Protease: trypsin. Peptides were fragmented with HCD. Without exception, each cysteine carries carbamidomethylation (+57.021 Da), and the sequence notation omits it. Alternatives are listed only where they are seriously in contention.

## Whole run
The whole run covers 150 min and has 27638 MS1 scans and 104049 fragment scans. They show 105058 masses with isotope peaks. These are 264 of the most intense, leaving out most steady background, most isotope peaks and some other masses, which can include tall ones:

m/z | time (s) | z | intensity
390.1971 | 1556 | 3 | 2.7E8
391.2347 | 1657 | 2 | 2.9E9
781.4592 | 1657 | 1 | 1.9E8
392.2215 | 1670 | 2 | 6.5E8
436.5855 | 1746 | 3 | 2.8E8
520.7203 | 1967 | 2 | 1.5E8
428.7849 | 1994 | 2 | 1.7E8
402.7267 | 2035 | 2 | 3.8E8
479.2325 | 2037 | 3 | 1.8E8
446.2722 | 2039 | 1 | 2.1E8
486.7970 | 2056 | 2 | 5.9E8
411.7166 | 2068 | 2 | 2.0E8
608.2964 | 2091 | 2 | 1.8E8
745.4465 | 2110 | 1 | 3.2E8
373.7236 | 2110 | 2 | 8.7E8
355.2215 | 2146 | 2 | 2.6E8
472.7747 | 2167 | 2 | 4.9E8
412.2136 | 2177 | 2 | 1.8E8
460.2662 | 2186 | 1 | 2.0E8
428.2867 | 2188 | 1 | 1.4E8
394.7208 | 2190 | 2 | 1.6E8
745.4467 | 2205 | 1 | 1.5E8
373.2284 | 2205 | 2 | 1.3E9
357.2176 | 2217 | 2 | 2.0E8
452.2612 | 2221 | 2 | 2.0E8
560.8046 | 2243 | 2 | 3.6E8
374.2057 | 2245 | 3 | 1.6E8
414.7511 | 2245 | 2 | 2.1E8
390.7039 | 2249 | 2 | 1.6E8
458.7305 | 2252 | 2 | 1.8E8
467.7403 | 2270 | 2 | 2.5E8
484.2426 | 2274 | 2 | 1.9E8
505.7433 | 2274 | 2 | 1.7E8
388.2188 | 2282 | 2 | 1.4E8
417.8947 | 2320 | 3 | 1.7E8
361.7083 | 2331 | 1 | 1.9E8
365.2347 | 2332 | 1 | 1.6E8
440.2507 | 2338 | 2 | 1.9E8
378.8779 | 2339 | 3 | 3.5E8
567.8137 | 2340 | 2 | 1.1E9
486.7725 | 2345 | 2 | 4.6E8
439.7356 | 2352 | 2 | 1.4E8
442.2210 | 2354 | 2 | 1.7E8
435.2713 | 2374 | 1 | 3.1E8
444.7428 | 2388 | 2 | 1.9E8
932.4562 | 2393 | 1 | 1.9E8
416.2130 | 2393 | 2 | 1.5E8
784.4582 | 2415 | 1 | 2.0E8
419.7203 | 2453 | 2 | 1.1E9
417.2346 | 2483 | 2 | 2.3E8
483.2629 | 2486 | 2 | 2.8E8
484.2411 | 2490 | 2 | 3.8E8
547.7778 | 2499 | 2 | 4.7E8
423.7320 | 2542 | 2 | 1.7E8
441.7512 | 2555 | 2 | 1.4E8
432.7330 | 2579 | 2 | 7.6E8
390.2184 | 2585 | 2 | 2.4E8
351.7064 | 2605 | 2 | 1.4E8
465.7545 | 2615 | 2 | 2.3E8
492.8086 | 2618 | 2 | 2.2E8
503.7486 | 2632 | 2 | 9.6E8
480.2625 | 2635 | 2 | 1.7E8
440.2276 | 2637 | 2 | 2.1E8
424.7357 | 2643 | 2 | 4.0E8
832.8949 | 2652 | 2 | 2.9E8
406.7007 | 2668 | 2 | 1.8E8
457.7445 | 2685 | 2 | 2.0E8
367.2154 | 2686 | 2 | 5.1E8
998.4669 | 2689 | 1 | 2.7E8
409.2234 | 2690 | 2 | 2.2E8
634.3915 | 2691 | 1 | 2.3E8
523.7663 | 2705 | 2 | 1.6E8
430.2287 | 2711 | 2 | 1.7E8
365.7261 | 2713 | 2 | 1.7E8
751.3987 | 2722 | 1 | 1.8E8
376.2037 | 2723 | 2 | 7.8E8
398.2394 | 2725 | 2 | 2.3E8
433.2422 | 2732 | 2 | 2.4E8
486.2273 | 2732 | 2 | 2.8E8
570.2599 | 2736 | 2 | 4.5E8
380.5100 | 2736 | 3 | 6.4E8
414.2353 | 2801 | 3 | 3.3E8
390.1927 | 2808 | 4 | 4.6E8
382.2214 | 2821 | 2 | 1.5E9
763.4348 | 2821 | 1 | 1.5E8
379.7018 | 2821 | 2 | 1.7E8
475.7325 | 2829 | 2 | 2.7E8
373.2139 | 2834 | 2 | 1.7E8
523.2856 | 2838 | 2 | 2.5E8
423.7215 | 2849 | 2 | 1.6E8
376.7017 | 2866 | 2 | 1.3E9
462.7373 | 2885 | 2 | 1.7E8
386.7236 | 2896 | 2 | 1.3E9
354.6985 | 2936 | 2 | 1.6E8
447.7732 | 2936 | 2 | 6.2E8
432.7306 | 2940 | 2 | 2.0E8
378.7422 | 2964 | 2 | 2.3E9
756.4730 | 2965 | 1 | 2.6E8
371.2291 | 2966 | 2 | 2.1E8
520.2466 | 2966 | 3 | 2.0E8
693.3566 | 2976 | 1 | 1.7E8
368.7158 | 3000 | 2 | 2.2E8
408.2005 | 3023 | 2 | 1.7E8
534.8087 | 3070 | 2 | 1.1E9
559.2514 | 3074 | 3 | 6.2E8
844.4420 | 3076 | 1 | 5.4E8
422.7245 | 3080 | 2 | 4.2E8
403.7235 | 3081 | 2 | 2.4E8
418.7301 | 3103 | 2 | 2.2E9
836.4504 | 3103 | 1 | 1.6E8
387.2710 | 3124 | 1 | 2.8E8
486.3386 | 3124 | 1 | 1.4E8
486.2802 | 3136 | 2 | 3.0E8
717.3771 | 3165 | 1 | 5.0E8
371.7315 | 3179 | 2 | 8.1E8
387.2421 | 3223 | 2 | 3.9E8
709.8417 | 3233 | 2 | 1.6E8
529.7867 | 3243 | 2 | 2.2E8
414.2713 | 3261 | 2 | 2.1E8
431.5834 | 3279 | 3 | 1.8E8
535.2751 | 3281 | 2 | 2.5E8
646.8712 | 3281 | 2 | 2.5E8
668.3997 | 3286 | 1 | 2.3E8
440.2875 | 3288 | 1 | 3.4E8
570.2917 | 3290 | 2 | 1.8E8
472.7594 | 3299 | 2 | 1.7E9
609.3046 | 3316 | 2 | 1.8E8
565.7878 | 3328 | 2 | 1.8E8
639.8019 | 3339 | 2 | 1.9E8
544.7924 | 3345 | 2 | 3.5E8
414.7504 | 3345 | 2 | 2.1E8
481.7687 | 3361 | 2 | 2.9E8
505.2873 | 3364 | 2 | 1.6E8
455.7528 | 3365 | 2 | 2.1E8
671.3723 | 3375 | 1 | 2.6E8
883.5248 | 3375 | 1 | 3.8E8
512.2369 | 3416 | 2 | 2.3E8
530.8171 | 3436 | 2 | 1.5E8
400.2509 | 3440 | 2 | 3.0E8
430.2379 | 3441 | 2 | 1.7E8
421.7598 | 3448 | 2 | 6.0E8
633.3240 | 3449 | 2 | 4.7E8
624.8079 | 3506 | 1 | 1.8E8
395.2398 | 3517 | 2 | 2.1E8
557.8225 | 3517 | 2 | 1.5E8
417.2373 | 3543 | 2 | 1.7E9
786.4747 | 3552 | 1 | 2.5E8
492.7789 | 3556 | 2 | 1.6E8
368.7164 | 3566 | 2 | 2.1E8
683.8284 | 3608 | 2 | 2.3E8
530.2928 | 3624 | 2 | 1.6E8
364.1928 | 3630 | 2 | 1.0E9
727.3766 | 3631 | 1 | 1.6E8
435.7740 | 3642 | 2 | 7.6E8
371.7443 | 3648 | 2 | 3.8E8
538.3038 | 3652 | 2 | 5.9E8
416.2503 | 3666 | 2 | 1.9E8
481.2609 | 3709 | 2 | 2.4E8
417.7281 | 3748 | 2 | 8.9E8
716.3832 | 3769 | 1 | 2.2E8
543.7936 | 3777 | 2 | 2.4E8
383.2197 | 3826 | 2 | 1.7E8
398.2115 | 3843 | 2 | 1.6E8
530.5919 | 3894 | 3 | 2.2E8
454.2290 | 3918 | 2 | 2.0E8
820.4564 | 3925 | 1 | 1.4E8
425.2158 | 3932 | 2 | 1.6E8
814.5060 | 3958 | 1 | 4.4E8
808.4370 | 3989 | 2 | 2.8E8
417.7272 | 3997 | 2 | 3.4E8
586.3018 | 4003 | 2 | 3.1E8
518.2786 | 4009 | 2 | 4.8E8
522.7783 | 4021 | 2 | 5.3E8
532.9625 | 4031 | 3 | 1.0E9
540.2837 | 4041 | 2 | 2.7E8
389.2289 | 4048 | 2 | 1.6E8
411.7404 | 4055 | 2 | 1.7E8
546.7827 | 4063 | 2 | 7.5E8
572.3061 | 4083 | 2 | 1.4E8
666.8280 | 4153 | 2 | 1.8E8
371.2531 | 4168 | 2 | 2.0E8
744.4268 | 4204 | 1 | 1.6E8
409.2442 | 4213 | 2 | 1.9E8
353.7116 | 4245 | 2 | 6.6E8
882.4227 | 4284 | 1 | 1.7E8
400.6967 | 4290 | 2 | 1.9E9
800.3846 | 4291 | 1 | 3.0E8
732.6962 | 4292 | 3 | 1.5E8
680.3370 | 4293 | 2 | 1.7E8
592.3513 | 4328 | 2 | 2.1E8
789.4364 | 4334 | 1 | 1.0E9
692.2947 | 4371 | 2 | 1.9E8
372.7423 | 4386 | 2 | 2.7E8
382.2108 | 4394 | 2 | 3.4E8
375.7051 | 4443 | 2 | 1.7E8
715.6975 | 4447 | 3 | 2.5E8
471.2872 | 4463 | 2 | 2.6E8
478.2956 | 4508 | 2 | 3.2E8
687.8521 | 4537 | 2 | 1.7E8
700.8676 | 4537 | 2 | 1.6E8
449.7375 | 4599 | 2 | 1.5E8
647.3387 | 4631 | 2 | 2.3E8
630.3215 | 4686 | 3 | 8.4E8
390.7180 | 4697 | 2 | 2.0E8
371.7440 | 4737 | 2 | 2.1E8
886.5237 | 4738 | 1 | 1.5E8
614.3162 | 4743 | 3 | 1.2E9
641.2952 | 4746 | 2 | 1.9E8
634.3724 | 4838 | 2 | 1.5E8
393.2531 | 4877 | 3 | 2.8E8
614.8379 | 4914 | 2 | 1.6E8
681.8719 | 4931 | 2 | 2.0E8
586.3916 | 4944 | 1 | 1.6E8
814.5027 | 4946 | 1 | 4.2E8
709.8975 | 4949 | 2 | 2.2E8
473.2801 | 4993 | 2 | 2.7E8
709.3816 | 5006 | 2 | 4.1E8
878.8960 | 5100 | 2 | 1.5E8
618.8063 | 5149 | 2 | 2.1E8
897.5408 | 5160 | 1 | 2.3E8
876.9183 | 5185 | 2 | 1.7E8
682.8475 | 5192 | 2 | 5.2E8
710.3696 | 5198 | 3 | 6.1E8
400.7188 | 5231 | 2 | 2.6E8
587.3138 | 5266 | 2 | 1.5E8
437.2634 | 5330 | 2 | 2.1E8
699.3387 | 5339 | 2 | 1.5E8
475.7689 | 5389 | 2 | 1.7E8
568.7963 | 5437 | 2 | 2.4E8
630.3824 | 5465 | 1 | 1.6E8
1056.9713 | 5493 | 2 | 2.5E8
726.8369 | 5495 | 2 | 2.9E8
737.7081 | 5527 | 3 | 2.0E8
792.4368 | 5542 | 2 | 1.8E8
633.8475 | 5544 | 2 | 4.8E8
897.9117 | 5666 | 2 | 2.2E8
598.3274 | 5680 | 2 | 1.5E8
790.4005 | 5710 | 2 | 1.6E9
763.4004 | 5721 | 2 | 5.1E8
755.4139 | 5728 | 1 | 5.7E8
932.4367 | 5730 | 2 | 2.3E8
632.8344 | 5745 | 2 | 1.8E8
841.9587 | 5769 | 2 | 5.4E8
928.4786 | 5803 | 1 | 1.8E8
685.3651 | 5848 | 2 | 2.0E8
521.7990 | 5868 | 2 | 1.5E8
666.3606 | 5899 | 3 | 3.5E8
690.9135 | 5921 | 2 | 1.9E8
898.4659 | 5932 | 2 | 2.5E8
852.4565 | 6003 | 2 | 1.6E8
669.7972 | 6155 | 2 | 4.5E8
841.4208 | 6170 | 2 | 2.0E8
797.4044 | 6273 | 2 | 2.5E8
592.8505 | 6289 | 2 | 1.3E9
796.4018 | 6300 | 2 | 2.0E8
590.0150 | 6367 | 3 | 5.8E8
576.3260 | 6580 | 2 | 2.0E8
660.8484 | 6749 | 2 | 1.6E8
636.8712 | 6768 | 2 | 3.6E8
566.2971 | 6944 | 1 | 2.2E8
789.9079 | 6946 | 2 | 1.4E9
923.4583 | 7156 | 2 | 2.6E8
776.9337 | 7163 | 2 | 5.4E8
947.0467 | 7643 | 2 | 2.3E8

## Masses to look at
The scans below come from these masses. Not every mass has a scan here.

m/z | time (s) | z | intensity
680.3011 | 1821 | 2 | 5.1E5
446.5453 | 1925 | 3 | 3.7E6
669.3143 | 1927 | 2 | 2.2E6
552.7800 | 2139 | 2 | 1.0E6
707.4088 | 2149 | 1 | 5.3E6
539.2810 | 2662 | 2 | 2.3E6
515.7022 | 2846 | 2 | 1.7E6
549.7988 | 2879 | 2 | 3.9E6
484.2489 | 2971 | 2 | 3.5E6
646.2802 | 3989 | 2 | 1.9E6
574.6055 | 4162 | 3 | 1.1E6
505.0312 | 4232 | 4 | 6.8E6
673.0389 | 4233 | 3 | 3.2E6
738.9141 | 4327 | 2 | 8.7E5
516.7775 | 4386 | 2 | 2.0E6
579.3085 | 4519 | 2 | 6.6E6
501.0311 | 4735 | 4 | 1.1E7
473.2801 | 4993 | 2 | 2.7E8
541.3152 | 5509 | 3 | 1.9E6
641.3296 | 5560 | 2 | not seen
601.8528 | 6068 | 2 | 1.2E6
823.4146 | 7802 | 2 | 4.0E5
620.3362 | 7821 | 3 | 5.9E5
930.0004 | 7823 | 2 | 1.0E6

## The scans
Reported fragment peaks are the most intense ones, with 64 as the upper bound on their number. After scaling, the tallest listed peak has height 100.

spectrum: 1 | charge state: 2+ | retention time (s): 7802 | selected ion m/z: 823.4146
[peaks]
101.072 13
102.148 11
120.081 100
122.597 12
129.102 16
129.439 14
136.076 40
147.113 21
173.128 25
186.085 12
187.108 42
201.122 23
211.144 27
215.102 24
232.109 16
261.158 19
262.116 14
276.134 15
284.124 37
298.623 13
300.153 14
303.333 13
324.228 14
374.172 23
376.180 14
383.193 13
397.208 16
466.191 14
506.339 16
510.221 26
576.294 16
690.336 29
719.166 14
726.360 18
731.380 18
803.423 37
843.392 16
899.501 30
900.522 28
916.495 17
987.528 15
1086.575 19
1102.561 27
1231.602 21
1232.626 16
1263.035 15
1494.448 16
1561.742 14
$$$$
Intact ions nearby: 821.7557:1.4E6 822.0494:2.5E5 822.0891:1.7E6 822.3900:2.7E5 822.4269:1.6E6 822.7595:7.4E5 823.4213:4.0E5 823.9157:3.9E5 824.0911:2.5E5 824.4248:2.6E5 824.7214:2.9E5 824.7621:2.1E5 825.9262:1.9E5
Fragment assignments:
  147.113 y1 +K
  261.158 y2 +N
  376.180 y3 +D
  576.294 y5 +SI
  690.336 y6 +N
  803.423 y7 +L
  916.495 y8 +I
  987.528 y9 +A
  1102.561 y10 +D
  1231.602 y11 +E
  215.102 b2 +DV
  843.392 b8
  129.102 y1-H2O
  284.124 b3-H2O
  397.208 b4-H2O
  187.108 a2
  300.153 int. DAI
Putative peptide: DVSIEDAILNSIDNK
P(correct): 99%

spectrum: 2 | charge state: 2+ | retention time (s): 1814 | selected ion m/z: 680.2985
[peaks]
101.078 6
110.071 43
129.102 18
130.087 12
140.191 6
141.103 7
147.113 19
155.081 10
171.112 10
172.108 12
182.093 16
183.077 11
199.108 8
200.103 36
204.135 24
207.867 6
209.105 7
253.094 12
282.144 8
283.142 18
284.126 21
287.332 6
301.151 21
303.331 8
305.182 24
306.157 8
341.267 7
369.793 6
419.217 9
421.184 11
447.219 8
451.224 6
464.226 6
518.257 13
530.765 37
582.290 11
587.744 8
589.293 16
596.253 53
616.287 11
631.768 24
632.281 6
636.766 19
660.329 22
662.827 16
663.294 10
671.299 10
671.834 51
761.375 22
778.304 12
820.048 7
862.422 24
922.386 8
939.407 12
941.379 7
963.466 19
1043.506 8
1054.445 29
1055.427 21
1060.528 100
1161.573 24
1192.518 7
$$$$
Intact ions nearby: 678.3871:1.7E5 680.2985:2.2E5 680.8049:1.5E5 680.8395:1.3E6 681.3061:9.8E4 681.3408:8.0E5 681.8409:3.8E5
Fragment assignments:
  147.113 y1 +K
  204.135 y2 +G
  305.182 y3 +T
  582.290 y5 +YN
  939.407 y8 +QND
  1054.445 y9 +D
  596.253 y10 2+ +H
  631.768 y11 2+ +A
  306.157 b3 +PAH
  421.184 b4 +D
  663.294 b6 +QN
  778.304 b7 +D
  941.379 b8 +Y
  1055.427 b9 +N
  129.102 y1-H2O
  130.087 y1-NH3
  922.386 y8-NH3
  587.744 y10-NH3 2+
  141.103 a2
  671.299 parent-H2O 2+
  110.071 Imm-H
Putative peptide: PAHDQNDYNTGK
P(correct): 99%

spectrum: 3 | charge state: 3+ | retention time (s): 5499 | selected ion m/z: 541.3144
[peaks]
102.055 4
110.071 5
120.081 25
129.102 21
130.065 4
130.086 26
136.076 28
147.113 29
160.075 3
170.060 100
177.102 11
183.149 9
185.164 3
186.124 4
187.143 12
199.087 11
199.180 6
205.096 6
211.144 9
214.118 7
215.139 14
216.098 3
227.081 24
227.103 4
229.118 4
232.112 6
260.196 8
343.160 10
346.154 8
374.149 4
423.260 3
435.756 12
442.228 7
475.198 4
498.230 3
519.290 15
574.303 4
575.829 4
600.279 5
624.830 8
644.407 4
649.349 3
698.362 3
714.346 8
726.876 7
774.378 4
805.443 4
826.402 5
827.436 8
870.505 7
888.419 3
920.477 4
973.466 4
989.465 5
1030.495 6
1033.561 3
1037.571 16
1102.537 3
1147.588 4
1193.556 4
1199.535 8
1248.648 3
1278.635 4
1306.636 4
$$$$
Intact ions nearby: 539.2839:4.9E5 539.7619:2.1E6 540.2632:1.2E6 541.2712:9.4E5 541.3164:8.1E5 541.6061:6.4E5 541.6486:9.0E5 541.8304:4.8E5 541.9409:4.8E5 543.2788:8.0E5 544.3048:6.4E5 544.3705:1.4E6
Fragment assignments:
  147.113 y1 +K
  714.346 y6
  827.436 y7 +I
  1037.571 y9 +PL
  519.290 y9 2+
  575.829 y10 2+ +I
  129.102 y1-H2O
  130.086 y1-NH3
  110.071 Imm-H
Putative peptide: SGITIIPLISQTNHK
P(correct): 85%
Not ruled out: other 15%

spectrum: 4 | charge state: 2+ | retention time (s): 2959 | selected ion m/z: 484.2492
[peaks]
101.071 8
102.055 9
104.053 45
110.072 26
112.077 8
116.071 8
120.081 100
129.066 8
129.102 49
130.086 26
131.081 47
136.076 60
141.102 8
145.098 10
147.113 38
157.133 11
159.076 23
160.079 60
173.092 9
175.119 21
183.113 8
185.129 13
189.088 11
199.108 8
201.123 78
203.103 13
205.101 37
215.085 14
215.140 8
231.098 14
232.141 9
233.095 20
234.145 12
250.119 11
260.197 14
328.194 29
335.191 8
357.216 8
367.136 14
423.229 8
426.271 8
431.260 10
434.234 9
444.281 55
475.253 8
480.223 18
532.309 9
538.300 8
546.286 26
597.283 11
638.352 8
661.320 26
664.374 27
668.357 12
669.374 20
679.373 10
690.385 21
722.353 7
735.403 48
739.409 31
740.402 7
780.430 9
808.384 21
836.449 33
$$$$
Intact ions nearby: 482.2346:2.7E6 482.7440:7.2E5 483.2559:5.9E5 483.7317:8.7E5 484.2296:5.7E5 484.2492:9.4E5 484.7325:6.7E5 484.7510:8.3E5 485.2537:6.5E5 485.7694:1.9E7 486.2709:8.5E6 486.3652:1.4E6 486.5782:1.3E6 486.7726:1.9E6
Fragment assignments:
  147.113 y1 +K
  444.281 y4 +PTV
  735.403 y7 +AGY
  836.449 y8 +T
  233.095 b2 +MT
  129.102 y1-H2O
  130.086 y1-NH3
  426.271 y4-H2O
  215.085 b2-H2O
  205.101 a2
  104.053 Imm-M
  136.076 Imm-Y
Putative peptide: MTAGYPTVK
P(correct): 99%

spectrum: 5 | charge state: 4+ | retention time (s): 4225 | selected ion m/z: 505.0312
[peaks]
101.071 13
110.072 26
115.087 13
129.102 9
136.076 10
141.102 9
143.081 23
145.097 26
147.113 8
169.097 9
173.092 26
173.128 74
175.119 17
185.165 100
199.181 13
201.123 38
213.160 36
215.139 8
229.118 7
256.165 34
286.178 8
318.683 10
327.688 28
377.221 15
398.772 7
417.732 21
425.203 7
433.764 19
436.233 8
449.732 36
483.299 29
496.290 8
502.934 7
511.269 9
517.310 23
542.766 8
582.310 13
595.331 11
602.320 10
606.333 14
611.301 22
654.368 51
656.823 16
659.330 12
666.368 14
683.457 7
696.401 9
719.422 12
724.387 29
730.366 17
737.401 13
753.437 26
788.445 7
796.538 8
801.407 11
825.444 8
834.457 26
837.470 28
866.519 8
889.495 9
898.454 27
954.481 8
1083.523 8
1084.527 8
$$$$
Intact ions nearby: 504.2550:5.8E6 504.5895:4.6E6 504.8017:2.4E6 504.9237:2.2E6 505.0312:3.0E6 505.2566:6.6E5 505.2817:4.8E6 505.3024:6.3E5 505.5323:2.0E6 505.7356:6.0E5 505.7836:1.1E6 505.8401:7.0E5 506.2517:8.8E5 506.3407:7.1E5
Fragment assignments:
  175.119 y1 +R
  659.330 y5
  730.366 y6 +A
  801.407 y7 +A
  898.454 y8 +P
  449.732 y8 2+
  502.934 y14 3+
  602.320 y17 3+ +IGQ
  213.160 b2 +LV
  595.331 y5-CH4SO
  666.368 y6-CH4SO
  737.401 y7-CH4SO
  834.457 y8-CH4SO
  417.732 y8-CH4SO 2+
  185.165 a2
  436.233 int. IGQH
  101.071 Imm-Q
  110.072 Imm-H
Putative peptide: LVIGQHGLLSTPAASHIM[+15.9949]R
P(correct): 90%

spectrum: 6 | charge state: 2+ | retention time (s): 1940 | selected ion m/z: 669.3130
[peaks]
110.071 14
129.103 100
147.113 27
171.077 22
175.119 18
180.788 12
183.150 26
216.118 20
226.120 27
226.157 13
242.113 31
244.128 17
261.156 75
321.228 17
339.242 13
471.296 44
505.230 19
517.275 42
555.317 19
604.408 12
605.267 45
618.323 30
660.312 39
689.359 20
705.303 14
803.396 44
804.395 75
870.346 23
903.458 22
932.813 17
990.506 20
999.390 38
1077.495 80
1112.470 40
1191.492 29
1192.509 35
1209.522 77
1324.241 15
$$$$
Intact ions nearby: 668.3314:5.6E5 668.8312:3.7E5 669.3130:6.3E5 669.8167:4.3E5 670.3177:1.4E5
Fragment assignments:
  147.113 y1 +K
  261.156 y2 +N
  505.230 y4 +ED
  870.346 y7 +SYD
  999.390 y8 +E
  1112.470 y9 +L
  1209.522 y10 +P
  605.267 y10 2+
  226.157 b2 +KP
  339.242 b3 +L
  555.317 b5 +ES
  129.103 y1-H2O
  244.128 y2-NH3
  1192.509 y10-NH3
  321.228 b3-H2O
  660.312 parent-H2O 2+
Putative peptide: KPLESYDEDNK
P(correct): 99%
Further peaks fit a co-eluting peptide: STASSVNATPSSAR, charge 2, m/z 668.33; its peaks: y1 175.119, y5 517.275, y6 618.323, y7 689.359, y8 803.396

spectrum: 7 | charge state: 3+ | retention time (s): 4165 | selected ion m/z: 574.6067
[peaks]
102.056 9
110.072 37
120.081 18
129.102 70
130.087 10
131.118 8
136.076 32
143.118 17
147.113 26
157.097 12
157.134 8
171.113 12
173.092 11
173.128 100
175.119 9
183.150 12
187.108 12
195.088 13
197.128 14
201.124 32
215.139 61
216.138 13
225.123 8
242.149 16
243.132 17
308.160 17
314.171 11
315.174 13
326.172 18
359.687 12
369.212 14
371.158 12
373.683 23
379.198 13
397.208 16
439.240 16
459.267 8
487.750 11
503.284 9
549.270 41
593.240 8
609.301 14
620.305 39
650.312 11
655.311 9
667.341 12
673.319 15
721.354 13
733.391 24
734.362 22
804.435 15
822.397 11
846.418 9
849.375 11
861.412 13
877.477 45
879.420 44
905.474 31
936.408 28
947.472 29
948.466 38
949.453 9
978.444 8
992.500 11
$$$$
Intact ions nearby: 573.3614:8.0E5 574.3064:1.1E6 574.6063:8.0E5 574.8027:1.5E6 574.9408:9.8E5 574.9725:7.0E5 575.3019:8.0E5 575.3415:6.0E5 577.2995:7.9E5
Fragment assignments:
  147.113 y1 +K
  734.362 y5
  849.375 y6 +D
  936.408 y7 +S
  216.138 b2 +SK
  157.097 b3 2+ +P
  673.319 b7
  129.102 y1-H2O
  130.087 y1-NH3
  397.208 b4-NH3
  655.311 b7-H2O
  120.081 Imm-F
  136.076 Imm-Y
Putative peptide: SKPTGDSLSDYNFYK
P(correct): 99%

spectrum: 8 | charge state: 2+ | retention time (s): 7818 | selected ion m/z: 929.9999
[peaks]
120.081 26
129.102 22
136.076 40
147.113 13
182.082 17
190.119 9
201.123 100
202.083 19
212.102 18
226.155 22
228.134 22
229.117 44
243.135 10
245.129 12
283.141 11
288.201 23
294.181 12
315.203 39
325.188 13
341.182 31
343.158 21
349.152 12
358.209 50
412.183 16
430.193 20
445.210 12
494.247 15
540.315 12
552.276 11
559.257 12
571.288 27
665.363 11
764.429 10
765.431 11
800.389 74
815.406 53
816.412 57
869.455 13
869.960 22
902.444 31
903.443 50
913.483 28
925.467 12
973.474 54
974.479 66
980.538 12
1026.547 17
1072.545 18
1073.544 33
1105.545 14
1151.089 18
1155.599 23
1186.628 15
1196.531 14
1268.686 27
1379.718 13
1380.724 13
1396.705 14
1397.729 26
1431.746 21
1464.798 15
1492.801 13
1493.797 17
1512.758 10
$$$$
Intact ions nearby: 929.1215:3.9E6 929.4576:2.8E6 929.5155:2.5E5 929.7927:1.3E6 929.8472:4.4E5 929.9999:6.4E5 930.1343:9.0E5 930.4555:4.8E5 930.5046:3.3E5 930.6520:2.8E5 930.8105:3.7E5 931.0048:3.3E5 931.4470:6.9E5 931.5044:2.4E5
Fragment assignments:
  288.201 y2 +IR
  800.389 y7
  1026.547 y9 +LL
  1155.599 y10 +E
  1268.686 y11 +I
  1431.746 y12 +Y
  201.123 b2 +SL
  571.288 y5-H2O
  816.412 b7-NH3
  283.141 int. PNA
  325.188 int. LPN
  136.076 Imm-Y
Putative peptide: SLVQYIELLPNADDIR
P(correct): 99%
Further peaks fit a co-eluting peptide: DLNSFLDDQPKDPNLVASPFGGYFK, charge 3, m/z 928.79; its peaks: y1 147.113, b2 229.117, y2 294.181, b4 430.193, y7 815.406, y8 902.444, y9 973.474, y10 1072.545

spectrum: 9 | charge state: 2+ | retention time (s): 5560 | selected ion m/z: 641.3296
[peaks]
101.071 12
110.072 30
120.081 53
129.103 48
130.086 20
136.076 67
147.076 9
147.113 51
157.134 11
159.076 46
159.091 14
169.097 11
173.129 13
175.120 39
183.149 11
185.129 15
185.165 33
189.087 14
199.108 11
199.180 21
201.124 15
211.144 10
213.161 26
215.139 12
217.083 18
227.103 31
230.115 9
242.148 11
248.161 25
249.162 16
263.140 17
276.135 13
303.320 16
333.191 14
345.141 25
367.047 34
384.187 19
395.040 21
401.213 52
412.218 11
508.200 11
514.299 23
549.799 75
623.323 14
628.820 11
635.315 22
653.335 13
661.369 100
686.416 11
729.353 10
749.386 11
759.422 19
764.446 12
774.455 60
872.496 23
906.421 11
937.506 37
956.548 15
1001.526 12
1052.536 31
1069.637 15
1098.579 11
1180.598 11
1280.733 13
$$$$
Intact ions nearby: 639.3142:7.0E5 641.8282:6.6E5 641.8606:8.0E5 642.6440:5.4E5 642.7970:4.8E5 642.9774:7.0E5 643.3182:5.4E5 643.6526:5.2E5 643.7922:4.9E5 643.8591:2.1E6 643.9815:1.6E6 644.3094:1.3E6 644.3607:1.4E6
Fragment assignments:
  175.120 y1 +R
  401.213 y3 +PE
  514.299 y4 +I
  661.369 y5 +F
  774.455 y6 +I
  937.506 y7 +Y
  1052.536 y8 +D
  1180.598 y10 +GA
  159.076 b2 +TG
  230.115 b3 +A
  345.141 b4 +D
  508.200 b5 +Y
  384.187 y3-NH3
  120.081 Imm-F
  136.076 Imm-Y
Putative peptide: TGADYIFIPER
P(correct): 99%

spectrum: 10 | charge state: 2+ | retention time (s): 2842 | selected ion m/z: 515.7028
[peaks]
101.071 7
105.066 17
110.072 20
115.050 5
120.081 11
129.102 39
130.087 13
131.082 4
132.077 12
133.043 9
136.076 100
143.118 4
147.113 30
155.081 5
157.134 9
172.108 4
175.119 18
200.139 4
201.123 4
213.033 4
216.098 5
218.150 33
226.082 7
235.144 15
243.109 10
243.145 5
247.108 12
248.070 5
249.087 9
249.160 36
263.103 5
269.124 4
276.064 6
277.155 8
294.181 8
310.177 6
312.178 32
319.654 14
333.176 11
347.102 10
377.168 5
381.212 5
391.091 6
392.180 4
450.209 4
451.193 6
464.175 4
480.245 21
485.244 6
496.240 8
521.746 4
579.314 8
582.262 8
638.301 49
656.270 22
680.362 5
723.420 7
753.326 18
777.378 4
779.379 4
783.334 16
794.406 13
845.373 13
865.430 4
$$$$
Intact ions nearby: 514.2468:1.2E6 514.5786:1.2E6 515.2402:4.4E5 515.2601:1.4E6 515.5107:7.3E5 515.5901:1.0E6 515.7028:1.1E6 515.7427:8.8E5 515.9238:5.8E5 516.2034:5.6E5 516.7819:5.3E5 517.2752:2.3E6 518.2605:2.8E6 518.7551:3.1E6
Fragment assignments:
  147.113 y1 +K
  294.181 y2 +F
  783.334 y6
  248.070 b2 +SC
  129.102 y1-H2O
  130.087 y1-NH3
  277.155 y2-NH3
  120.081 Imm-F
  133.043 Imm-C(cam)
Putative peptide: SCCDDVFK
P(correct): 90%

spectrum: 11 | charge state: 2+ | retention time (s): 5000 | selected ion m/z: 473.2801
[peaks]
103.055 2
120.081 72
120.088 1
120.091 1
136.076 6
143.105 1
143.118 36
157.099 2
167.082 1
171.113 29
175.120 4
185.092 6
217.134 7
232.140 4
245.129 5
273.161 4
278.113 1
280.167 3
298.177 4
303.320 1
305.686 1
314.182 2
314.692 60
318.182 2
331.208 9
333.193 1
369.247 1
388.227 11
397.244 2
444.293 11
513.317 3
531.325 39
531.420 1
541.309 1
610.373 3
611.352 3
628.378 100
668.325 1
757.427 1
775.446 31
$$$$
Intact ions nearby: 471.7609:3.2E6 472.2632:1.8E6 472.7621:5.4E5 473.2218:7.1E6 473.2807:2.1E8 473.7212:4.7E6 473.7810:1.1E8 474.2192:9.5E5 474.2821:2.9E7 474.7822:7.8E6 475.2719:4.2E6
Fragment assignments: none made
Putative peptide: no peptide assigned

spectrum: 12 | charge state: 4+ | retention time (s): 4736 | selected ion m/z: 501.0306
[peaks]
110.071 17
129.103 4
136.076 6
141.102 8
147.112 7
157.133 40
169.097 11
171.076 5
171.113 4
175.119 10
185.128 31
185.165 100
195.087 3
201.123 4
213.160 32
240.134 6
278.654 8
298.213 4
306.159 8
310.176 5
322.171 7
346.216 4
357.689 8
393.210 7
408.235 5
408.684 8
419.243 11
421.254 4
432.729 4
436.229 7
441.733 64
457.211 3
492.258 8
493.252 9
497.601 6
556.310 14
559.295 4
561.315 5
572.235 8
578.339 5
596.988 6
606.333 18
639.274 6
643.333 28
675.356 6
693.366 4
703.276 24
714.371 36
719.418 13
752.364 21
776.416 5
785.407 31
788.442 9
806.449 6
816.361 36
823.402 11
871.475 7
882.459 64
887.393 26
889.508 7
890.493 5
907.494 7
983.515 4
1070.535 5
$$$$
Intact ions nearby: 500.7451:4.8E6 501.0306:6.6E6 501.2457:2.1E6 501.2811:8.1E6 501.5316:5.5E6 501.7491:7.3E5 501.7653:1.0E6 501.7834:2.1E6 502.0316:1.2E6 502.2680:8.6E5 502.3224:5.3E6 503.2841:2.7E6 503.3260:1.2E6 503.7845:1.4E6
Compared with scan 5, this peptide measures about 16.00 Da lighter. The peaks in common include scan 5's b2 and y1. Shifted by that mass, divided by the ion's charge: that scan's y5 to 643.333, y6 to 714.371, y7 to 785.407, y8 to 882.459, y8 2+ to 441.733.
Fragment assignments:
  175.119 y1 +R
  306.159 y2 +M
  419.243 y3 +I
  278.654 y4 2+ +H
  643.333 y5 +S
  322.171 y5 2+
  714.371 y6 +A
  357.689 y6 2+
  785.407 y7 +A
  393.210 y7 2+
  882.459 y8 +P
  441.733 y8 2+
  983.515 y9 +T
  492.258 y9 2+
  1070.535 y10 +S
  497.601 y14 3+
  559.295 y16 3+ +GQ
  596.988 y17 3+ +I
  213.160 b2 +LV
  432.729 y8-H2O 2+
  185.165 a2
  141.102 int. PA-CO
  169.097 int. PA
  171.113 int. IG
  195.087 int. HG
  201.123 int. LS
  240.134 int. PAA
  421.254 int. HGLL
  436.229 int. IGQH
  110.071 Imm-H
Putative peptide: LVIGQHGLLSTPAASHIMR
P(correct): 99%

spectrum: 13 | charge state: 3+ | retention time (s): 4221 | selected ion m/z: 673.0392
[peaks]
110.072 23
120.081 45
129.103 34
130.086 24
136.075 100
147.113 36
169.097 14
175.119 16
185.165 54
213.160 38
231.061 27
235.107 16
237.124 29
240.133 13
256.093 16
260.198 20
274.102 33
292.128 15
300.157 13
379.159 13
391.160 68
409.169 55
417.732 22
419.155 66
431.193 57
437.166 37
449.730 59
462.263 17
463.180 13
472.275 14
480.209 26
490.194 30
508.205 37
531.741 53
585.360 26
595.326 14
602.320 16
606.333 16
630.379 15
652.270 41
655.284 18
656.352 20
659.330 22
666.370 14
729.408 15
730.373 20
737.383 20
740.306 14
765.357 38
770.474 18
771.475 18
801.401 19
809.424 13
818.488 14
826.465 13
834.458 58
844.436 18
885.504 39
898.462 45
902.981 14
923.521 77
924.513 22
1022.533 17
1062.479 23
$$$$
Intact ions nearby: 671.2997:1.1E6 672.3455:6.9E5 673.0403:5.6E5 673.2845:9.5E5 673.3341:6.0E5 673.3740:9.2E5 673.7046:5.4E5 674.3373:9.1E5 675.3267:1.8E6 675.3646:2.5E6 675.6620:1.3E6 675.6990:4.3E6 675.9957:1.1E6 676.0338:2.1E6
Same neutral mass as scan 5, in a different charge state and at about the same time. The peaks in common include scan 5's b2, y1, y5, y6, y7, y8, y8 2+ and y17 3+.
Fragment assignments:
  175.119 y1 +R
  659.330 y5
  730.373 y6 +A
  801.401 y7 +A
  898.462 y8 +P
  449.730 y8 2+
  902.981 y17 2+
  602.320 y17 3+
  213.160 b2 +LV
  818.488 b8
  666.370 y6-CH4SO
  834.458 y8-CH4SO
  417.732 y8-CH4SO 2+
  1022.533 y10-CH4SO
  809.424 y15-NH3 2+
  630.379 b6-H2O
  185.165 a2
  110.072 Imm-H
Putative peptide: LVIGQHGLLSTPAASHIM[+15.9949]R
P(correct): 90%

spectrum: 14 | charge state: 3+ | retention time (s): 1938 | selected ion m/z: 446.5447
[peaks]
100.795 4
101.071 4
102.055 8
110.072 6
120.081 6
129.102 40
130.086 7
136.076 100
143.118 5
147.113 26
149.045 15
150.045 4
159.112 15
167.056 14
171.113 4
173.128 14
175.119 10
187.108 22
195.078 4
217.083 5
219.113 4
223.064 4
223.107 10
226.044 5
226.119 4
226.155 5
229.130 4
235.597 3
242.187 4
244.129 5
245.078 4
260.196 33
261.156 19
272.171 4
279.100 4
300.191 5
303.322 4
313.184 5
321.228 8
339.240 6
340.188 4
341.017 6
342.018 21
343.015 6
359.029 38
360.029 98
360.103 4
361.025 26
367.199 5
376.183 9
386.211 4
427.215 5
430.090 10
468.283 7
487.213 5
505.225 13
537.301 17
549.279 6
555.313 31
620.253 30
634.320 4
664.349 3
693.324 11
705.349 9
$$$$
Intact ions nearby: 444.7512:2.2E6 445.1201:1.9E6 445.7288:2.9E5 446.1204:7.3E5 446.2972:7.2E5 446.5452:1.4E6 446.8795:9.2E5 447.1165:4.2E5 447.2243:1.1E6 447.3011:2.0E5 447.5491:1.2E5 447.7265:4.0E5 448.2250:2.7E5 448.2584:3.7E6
Same neutral mass as scan 6, at another charge and at about the same time. The peaks in common include that scan's b2, b3, b5, y1, y2 and y4.
Fragment assignments:
  147.113 y1 +K
  261.156 y2 +N
  376.183 y3 +D
  505.225 y4 +E
  620.253 y5 +D
  226.155 b2 +KP
  339.240 b3 +L
  468.283 b4 +E
  555.313 b5 +S
  129.102 y1-H2O
  130.086 y1-NH3
  244.129 y2-NH3
  487.213 y4-H2O
  321.228 b3-H2O
  537.301 b5-H2O
  340.188 int. PLE
  360.103 int. DED
  102.055 Imm-E
  136.076 Imm-Y
Putative peptide: KPLESYDEDNK
P(correct): 99%

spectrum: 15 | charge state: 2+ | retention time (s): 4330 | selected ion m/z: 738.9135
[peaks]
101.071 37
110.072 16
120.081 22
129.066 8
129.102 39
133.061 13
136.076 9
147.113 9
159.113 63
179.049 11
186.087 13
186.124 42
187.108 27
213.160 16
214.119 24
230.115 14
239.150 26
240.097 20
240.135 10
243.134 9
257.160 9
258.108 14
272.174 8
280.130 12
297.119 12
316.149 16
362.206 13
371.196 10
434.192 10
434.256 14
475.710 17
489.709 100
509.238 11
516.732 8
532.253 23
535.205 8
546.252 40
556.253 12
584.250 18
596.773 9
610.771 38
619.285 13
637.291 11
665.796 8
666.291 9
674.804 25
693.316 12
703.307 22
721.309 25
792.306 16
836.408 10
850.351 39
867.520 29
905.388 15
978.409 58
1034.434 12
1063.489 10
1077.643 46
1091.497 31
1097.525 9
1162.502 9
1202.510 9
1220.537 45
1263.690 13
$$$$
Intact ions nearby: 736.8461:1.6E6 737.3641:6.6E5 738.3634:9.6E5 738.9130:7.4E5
Fragment assignments:
  272.174 y2 +PR
  867.520 y8
  434.256 y8 2+
  1077.643 y10 +PL
  1263.690 y12 +AD
  214.119 b2 +NV
  186.124 a2
  257.160 a3
Putative peptide: NVADPLPADALKPR
P(correct): 90%

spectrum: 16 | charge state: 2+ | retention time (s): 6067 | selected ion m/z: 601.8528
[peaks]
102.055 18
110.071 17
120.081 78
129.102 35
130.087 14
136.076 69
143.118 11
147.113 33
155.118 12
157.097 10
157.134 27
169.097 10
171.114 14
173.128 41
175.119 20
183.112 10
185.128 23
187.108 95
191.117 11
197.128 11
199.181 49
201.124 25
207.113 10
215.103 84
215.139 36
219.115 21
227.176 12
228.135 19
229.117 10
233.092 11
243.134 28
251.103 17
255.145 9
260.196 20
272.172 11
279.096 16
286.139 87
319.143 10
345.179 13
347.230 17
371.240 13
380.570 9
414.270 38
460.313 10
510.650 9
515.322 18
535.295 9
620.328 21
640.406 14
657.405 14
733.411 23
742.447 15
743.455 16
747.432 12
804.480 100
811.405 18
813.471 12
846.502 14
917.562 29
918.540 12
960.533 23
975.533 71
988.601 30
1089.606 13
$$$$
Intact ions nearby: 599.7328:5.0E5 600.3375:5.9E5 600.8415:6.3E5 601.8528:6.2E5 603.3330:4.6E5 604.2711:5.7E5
Fragment assignments:
  147.113 y1 +K
  260.196 y2 +I
  347.230 y3 +S
  460.313 y4 +I
  804.480 y8
  917.562 y9 +L
  988.601 y10 +A
  215.103 b2 +DV
  286.139 b3 +A
  129.102 y1-H2O
  130.087 y1-NH3
  187.108 a2
  345.179 int. LGSS
Putative peptide: DVALGSSIISIK
P(correct): 99%

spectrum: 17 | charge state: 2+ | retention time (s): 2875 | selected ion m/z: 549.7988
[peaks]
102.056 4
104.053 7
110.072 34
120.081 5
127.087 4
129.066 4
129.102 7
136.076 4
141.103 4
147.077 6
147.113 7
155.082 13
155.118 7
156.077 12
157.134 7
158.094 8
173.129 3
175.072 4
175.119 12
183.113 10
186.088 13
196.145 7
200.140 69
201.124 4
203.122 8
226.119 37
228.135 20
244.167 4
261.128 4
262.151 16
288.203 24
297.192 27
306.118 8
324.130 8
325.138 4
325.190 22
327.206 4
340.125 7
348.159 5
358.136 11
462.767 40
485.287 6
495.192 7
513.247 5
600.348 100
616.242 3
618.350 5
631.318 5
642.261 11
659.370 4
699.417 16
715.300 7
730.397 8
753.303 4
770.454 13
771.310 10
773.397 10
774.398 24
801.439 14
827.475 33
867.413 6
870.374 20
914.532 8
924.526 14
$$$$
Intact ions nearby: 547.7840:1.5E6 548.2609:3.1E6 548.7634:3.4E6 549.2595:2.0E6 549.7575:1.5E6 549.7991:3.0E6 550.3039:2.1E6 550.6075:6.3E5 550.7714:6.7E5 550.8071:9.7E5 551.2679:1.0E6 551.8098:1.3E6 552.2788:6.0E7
Fragment assignments: none made
Putative peptide: none found

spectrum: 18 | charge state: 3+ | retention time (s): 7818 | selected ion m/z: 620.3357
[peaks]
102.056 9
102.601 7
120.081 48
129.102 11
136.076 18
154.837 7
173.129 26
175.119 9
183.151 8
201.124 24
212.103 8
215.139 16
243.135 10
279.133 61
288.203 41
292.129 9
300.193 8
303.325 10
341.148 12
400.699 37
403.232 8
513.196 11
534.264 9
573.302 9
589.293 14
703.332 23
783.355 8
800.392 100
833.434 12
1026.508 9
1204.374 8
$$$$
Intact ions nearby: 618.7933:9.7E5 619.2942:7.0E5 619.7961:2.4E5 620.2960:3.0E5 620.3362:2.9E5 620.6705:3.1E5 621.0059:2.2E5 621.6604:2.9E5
The same neutral mass as scan 8, in a different charge state and at about the same time. Recurring here: scan 8's b2, y2 and y7.
Fragment assignments:
  175.119 y1 +R
  288.203 y2 +I
  403.232 y3 +D
  589.293 y5 +AD
  703.332 y6 +N
  800.392 y7 +P
  400.699 y7 2+
  201.124 b2 +SL
  300.193 b3 +V
  833.434 b7
  783.355 y7-NH3
  573.302 b5-H2O
  173.129 a2
  212.103 int. PN
  215.139 int. IE-CO
  243.135 int. IE
  292.129 int. QY
  513.196 int. PNADD
  102.056 Imm-E
  136.076 Imm-Y
Putative peptide: SLVQYIELLPNADDIR
P(correct): 99%

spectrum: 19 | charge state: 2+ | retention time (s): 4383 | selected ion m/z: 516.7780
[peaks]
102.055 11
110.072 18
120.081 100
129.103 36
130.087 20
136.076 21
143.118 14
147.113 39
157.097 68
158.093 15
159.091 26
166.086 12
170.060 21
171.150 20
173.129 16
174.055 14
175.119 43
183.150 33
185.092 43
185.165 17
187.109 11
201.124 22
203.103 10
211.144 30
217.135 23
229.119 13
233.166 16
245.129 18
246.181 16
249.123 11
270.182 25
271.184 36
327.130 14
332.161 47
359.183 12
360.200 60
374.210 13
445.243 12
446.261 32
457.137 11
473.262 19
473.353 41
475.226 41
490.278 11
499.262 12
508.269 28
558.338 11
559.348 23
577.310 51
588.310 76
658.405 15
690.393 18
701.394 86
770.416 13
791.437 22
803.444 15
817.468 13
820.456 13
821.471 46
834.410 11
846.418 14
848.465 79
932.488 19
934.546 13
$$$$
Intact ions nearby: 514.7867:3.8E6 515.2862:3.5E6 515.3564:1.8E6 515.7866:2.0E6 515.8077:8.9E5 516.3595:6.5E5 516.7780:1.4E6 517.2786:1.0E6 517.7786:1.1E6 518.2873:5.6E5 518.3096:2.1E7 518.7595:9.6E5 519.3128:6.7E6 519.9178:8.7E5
Fragment assignments:
  175.119 y1 +R
  360.200 y3 +QG
  475.226 y4 +D
  588.310 y5 +I
  701.394 y6 +L
  848.465 y7 +F
  473.262 y8 2+ +P
  185.092 b2 +SP
  332.161 b3 +F
  445.243 b4 +L
  158.093 y1-NH3
  157.097 a2
  508.269 parent-NH3 2+
  201.124 int. ID-CO
  217.135 int. PF-CO
  229.119 int. ID
  245.129 int. PF
  120.081 Imm-F
Putative peptide: SPFLIDQGR
P(correct): 99%

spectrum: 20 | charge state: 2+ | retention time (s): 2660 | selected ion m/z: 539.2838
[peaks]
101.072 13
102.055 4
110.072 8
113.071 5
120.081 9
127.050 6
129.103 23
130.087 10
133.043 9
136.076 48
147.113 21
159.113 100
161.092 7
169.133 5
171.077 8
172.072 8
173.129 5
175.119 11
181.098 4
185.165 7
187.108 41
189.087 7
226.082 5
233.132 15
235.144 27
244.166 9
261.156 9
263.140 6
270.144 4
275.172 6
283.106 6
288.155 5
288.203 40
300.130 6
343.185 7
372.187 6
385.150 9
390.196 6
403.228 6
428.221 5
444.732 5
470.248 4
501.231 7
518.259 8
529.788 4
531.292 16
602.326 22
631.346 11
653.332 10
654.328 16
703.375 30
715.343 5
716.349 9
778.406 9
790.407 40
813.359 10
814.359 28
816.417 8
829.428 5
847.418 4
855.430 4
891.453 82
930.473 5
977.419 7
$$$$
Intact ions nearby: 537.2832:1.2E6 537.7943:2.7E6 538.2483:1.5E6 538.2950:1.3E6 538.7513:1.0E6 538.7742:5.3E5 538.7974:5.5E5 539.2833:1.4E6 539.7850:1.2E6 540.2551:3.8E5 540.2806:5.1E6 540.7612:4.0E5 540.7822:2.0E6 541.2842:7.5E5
Fragment assignments:
  175.119 y1 +R
  288.203 y2 +L
  403.228 y3 +D
  531.292 y4 +Q
  602.326 y5 +A
  703.375 y6 +T
  790.407 y7 +S
  891.453 y8 +T
  187.108 b2 +SV
  288.155 b3 +T
  343.185 y6-H2O 2+
  270.144 b3-H2O
  159.113 a2
  161.092 int. TS-CO
  171.077 int. TS-H2O
  189.087 int. TS
  101.072 Imm-Q
Putative peptide: SVTSTAQDLR
P(correct): 99%

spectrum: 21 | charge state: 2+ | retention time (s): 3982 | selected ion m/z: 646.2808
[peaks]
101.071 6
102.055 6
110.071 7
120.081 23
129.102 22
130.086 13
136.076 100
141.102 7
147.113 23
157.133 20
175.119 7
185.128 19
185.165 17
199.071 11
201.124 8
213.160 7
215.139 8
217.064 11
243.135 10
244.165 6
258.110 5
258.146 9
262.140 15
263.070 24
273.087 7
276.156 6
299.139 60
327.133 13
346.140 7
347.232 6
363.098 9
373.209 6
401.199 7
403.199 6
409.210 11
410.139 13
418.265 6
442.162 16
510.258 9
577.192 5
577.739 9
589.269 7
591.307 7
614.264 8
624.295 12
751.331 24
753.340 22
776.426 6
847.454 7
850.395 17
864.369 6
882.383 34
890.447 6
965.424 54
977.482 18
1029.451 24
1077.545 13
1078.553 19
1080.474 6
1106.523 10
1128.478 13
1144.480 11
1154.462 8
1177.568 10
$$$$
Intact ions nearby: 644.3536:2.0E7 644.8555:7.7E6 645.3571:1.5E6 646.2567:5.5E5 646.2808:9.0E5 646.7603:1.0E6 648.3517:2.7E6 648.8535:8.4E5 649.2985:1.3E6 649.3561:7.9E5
Fragment assignments:
  147.113 y1 +K
  276.156 y2 +E
  751.331 y6
  850.395 y7 +V
  965.424 y8 +D
  1128.478 y9 +Y
  327.133 b2 +YY
  442.162 b3 +D
  129.102 y1-H2O
  130.086 y1-NH3
  258.146 y2-H2O
  299.139 a2
  363.098 int. CSD
  102.055 Imm-E
  136.076 Imm-Y
Putative peptide: YYDVCSDIEK
P(correct): 99%

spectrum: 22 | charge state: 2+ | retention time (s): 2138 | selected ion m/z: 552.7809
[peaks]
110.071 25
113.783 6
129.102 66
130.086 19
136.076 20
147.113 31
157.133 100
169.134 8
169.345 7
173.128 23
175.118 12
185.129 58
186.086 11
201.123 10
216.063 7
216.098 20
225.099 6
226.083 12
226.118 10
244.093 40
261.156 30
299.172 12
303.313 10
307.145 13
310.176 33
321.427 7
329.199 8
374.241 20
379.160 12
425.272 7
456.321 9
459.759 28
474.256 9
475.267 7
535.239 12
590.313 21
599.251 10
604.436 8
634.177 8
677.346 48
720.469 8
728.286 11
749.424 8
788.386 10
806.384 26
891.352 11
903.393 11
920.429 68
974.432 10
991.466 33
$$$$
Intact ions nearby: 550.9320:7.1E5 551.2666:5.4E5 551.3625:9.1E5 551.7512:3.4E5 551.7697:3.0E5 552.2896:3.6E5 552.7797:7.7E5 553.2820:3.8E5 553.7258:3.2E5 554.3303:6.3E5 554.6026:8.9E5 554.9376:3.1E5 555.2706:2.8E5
Fragment assignments:
  147.113 y1 +K
  261.156 y2 +N
  374.241 y3 +L
  590.313 y5 +SE
  677.346 y6 +S
  806.384 y7 +E
  920.429 y8 +N
  991.466 y9 +A
  185.129 b2 +LA
  299.172 b3 +N
  129.102 y1-H2O
  130.086 y1-NH3
  788.386 y7-H2O
  974.432 y9-NH3
  157.133 a2
  186.086 int. AN
  216.098 int. NE-CO
  226.083 int. NE-H2O
  244.093 int. NE
Putative peptide: LANESSELNK
P(correct): 99%

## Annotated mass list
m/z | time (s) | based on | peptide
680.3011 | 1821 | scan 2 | PAHDQNDYNTGK
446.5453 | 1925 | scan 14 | KPLESYDEDNK
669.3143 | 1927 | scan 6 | KPLESYDEDNK
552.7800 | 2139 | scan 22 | LANESSELNK
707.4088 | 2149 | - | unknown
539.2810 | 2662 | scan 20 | SVTSTAQDLR
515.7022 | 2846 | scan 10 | SCCDDVFK
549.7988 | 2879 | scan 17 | unknown
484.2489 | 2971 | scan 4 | MTAGYPTVK
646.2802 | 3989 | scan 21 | YYDVCSDIEK
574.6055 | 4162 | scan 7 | SKPTGDSLSDYNFYK
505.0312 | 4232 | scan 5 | LVIGQHGLLSTPAASHIM[+15.9949]R
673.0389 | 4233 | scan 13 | LVIGQHGLLSTPAASHIM[+15.9949]R
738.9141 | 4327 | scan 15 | NVADPLPADALKPR
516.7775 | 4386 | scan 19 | SPFLIDQGR
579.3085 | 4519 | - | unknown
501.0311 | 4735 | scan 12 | LVIGQHGLLSTPAASHIMR
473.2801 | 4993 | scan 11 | unknown
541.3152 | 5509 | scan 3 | SGITIIPLISQTNHK
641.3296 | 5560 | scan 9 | TGADYIFIPER
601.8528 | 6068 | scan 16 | DVALGSSIISIK
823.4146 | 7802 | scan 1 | DVSIEDAILNSIDNK
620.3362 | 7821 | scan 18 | SLVQYIELLPNADDIR
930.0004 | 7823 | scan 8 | SLVQYIELLPNADDIR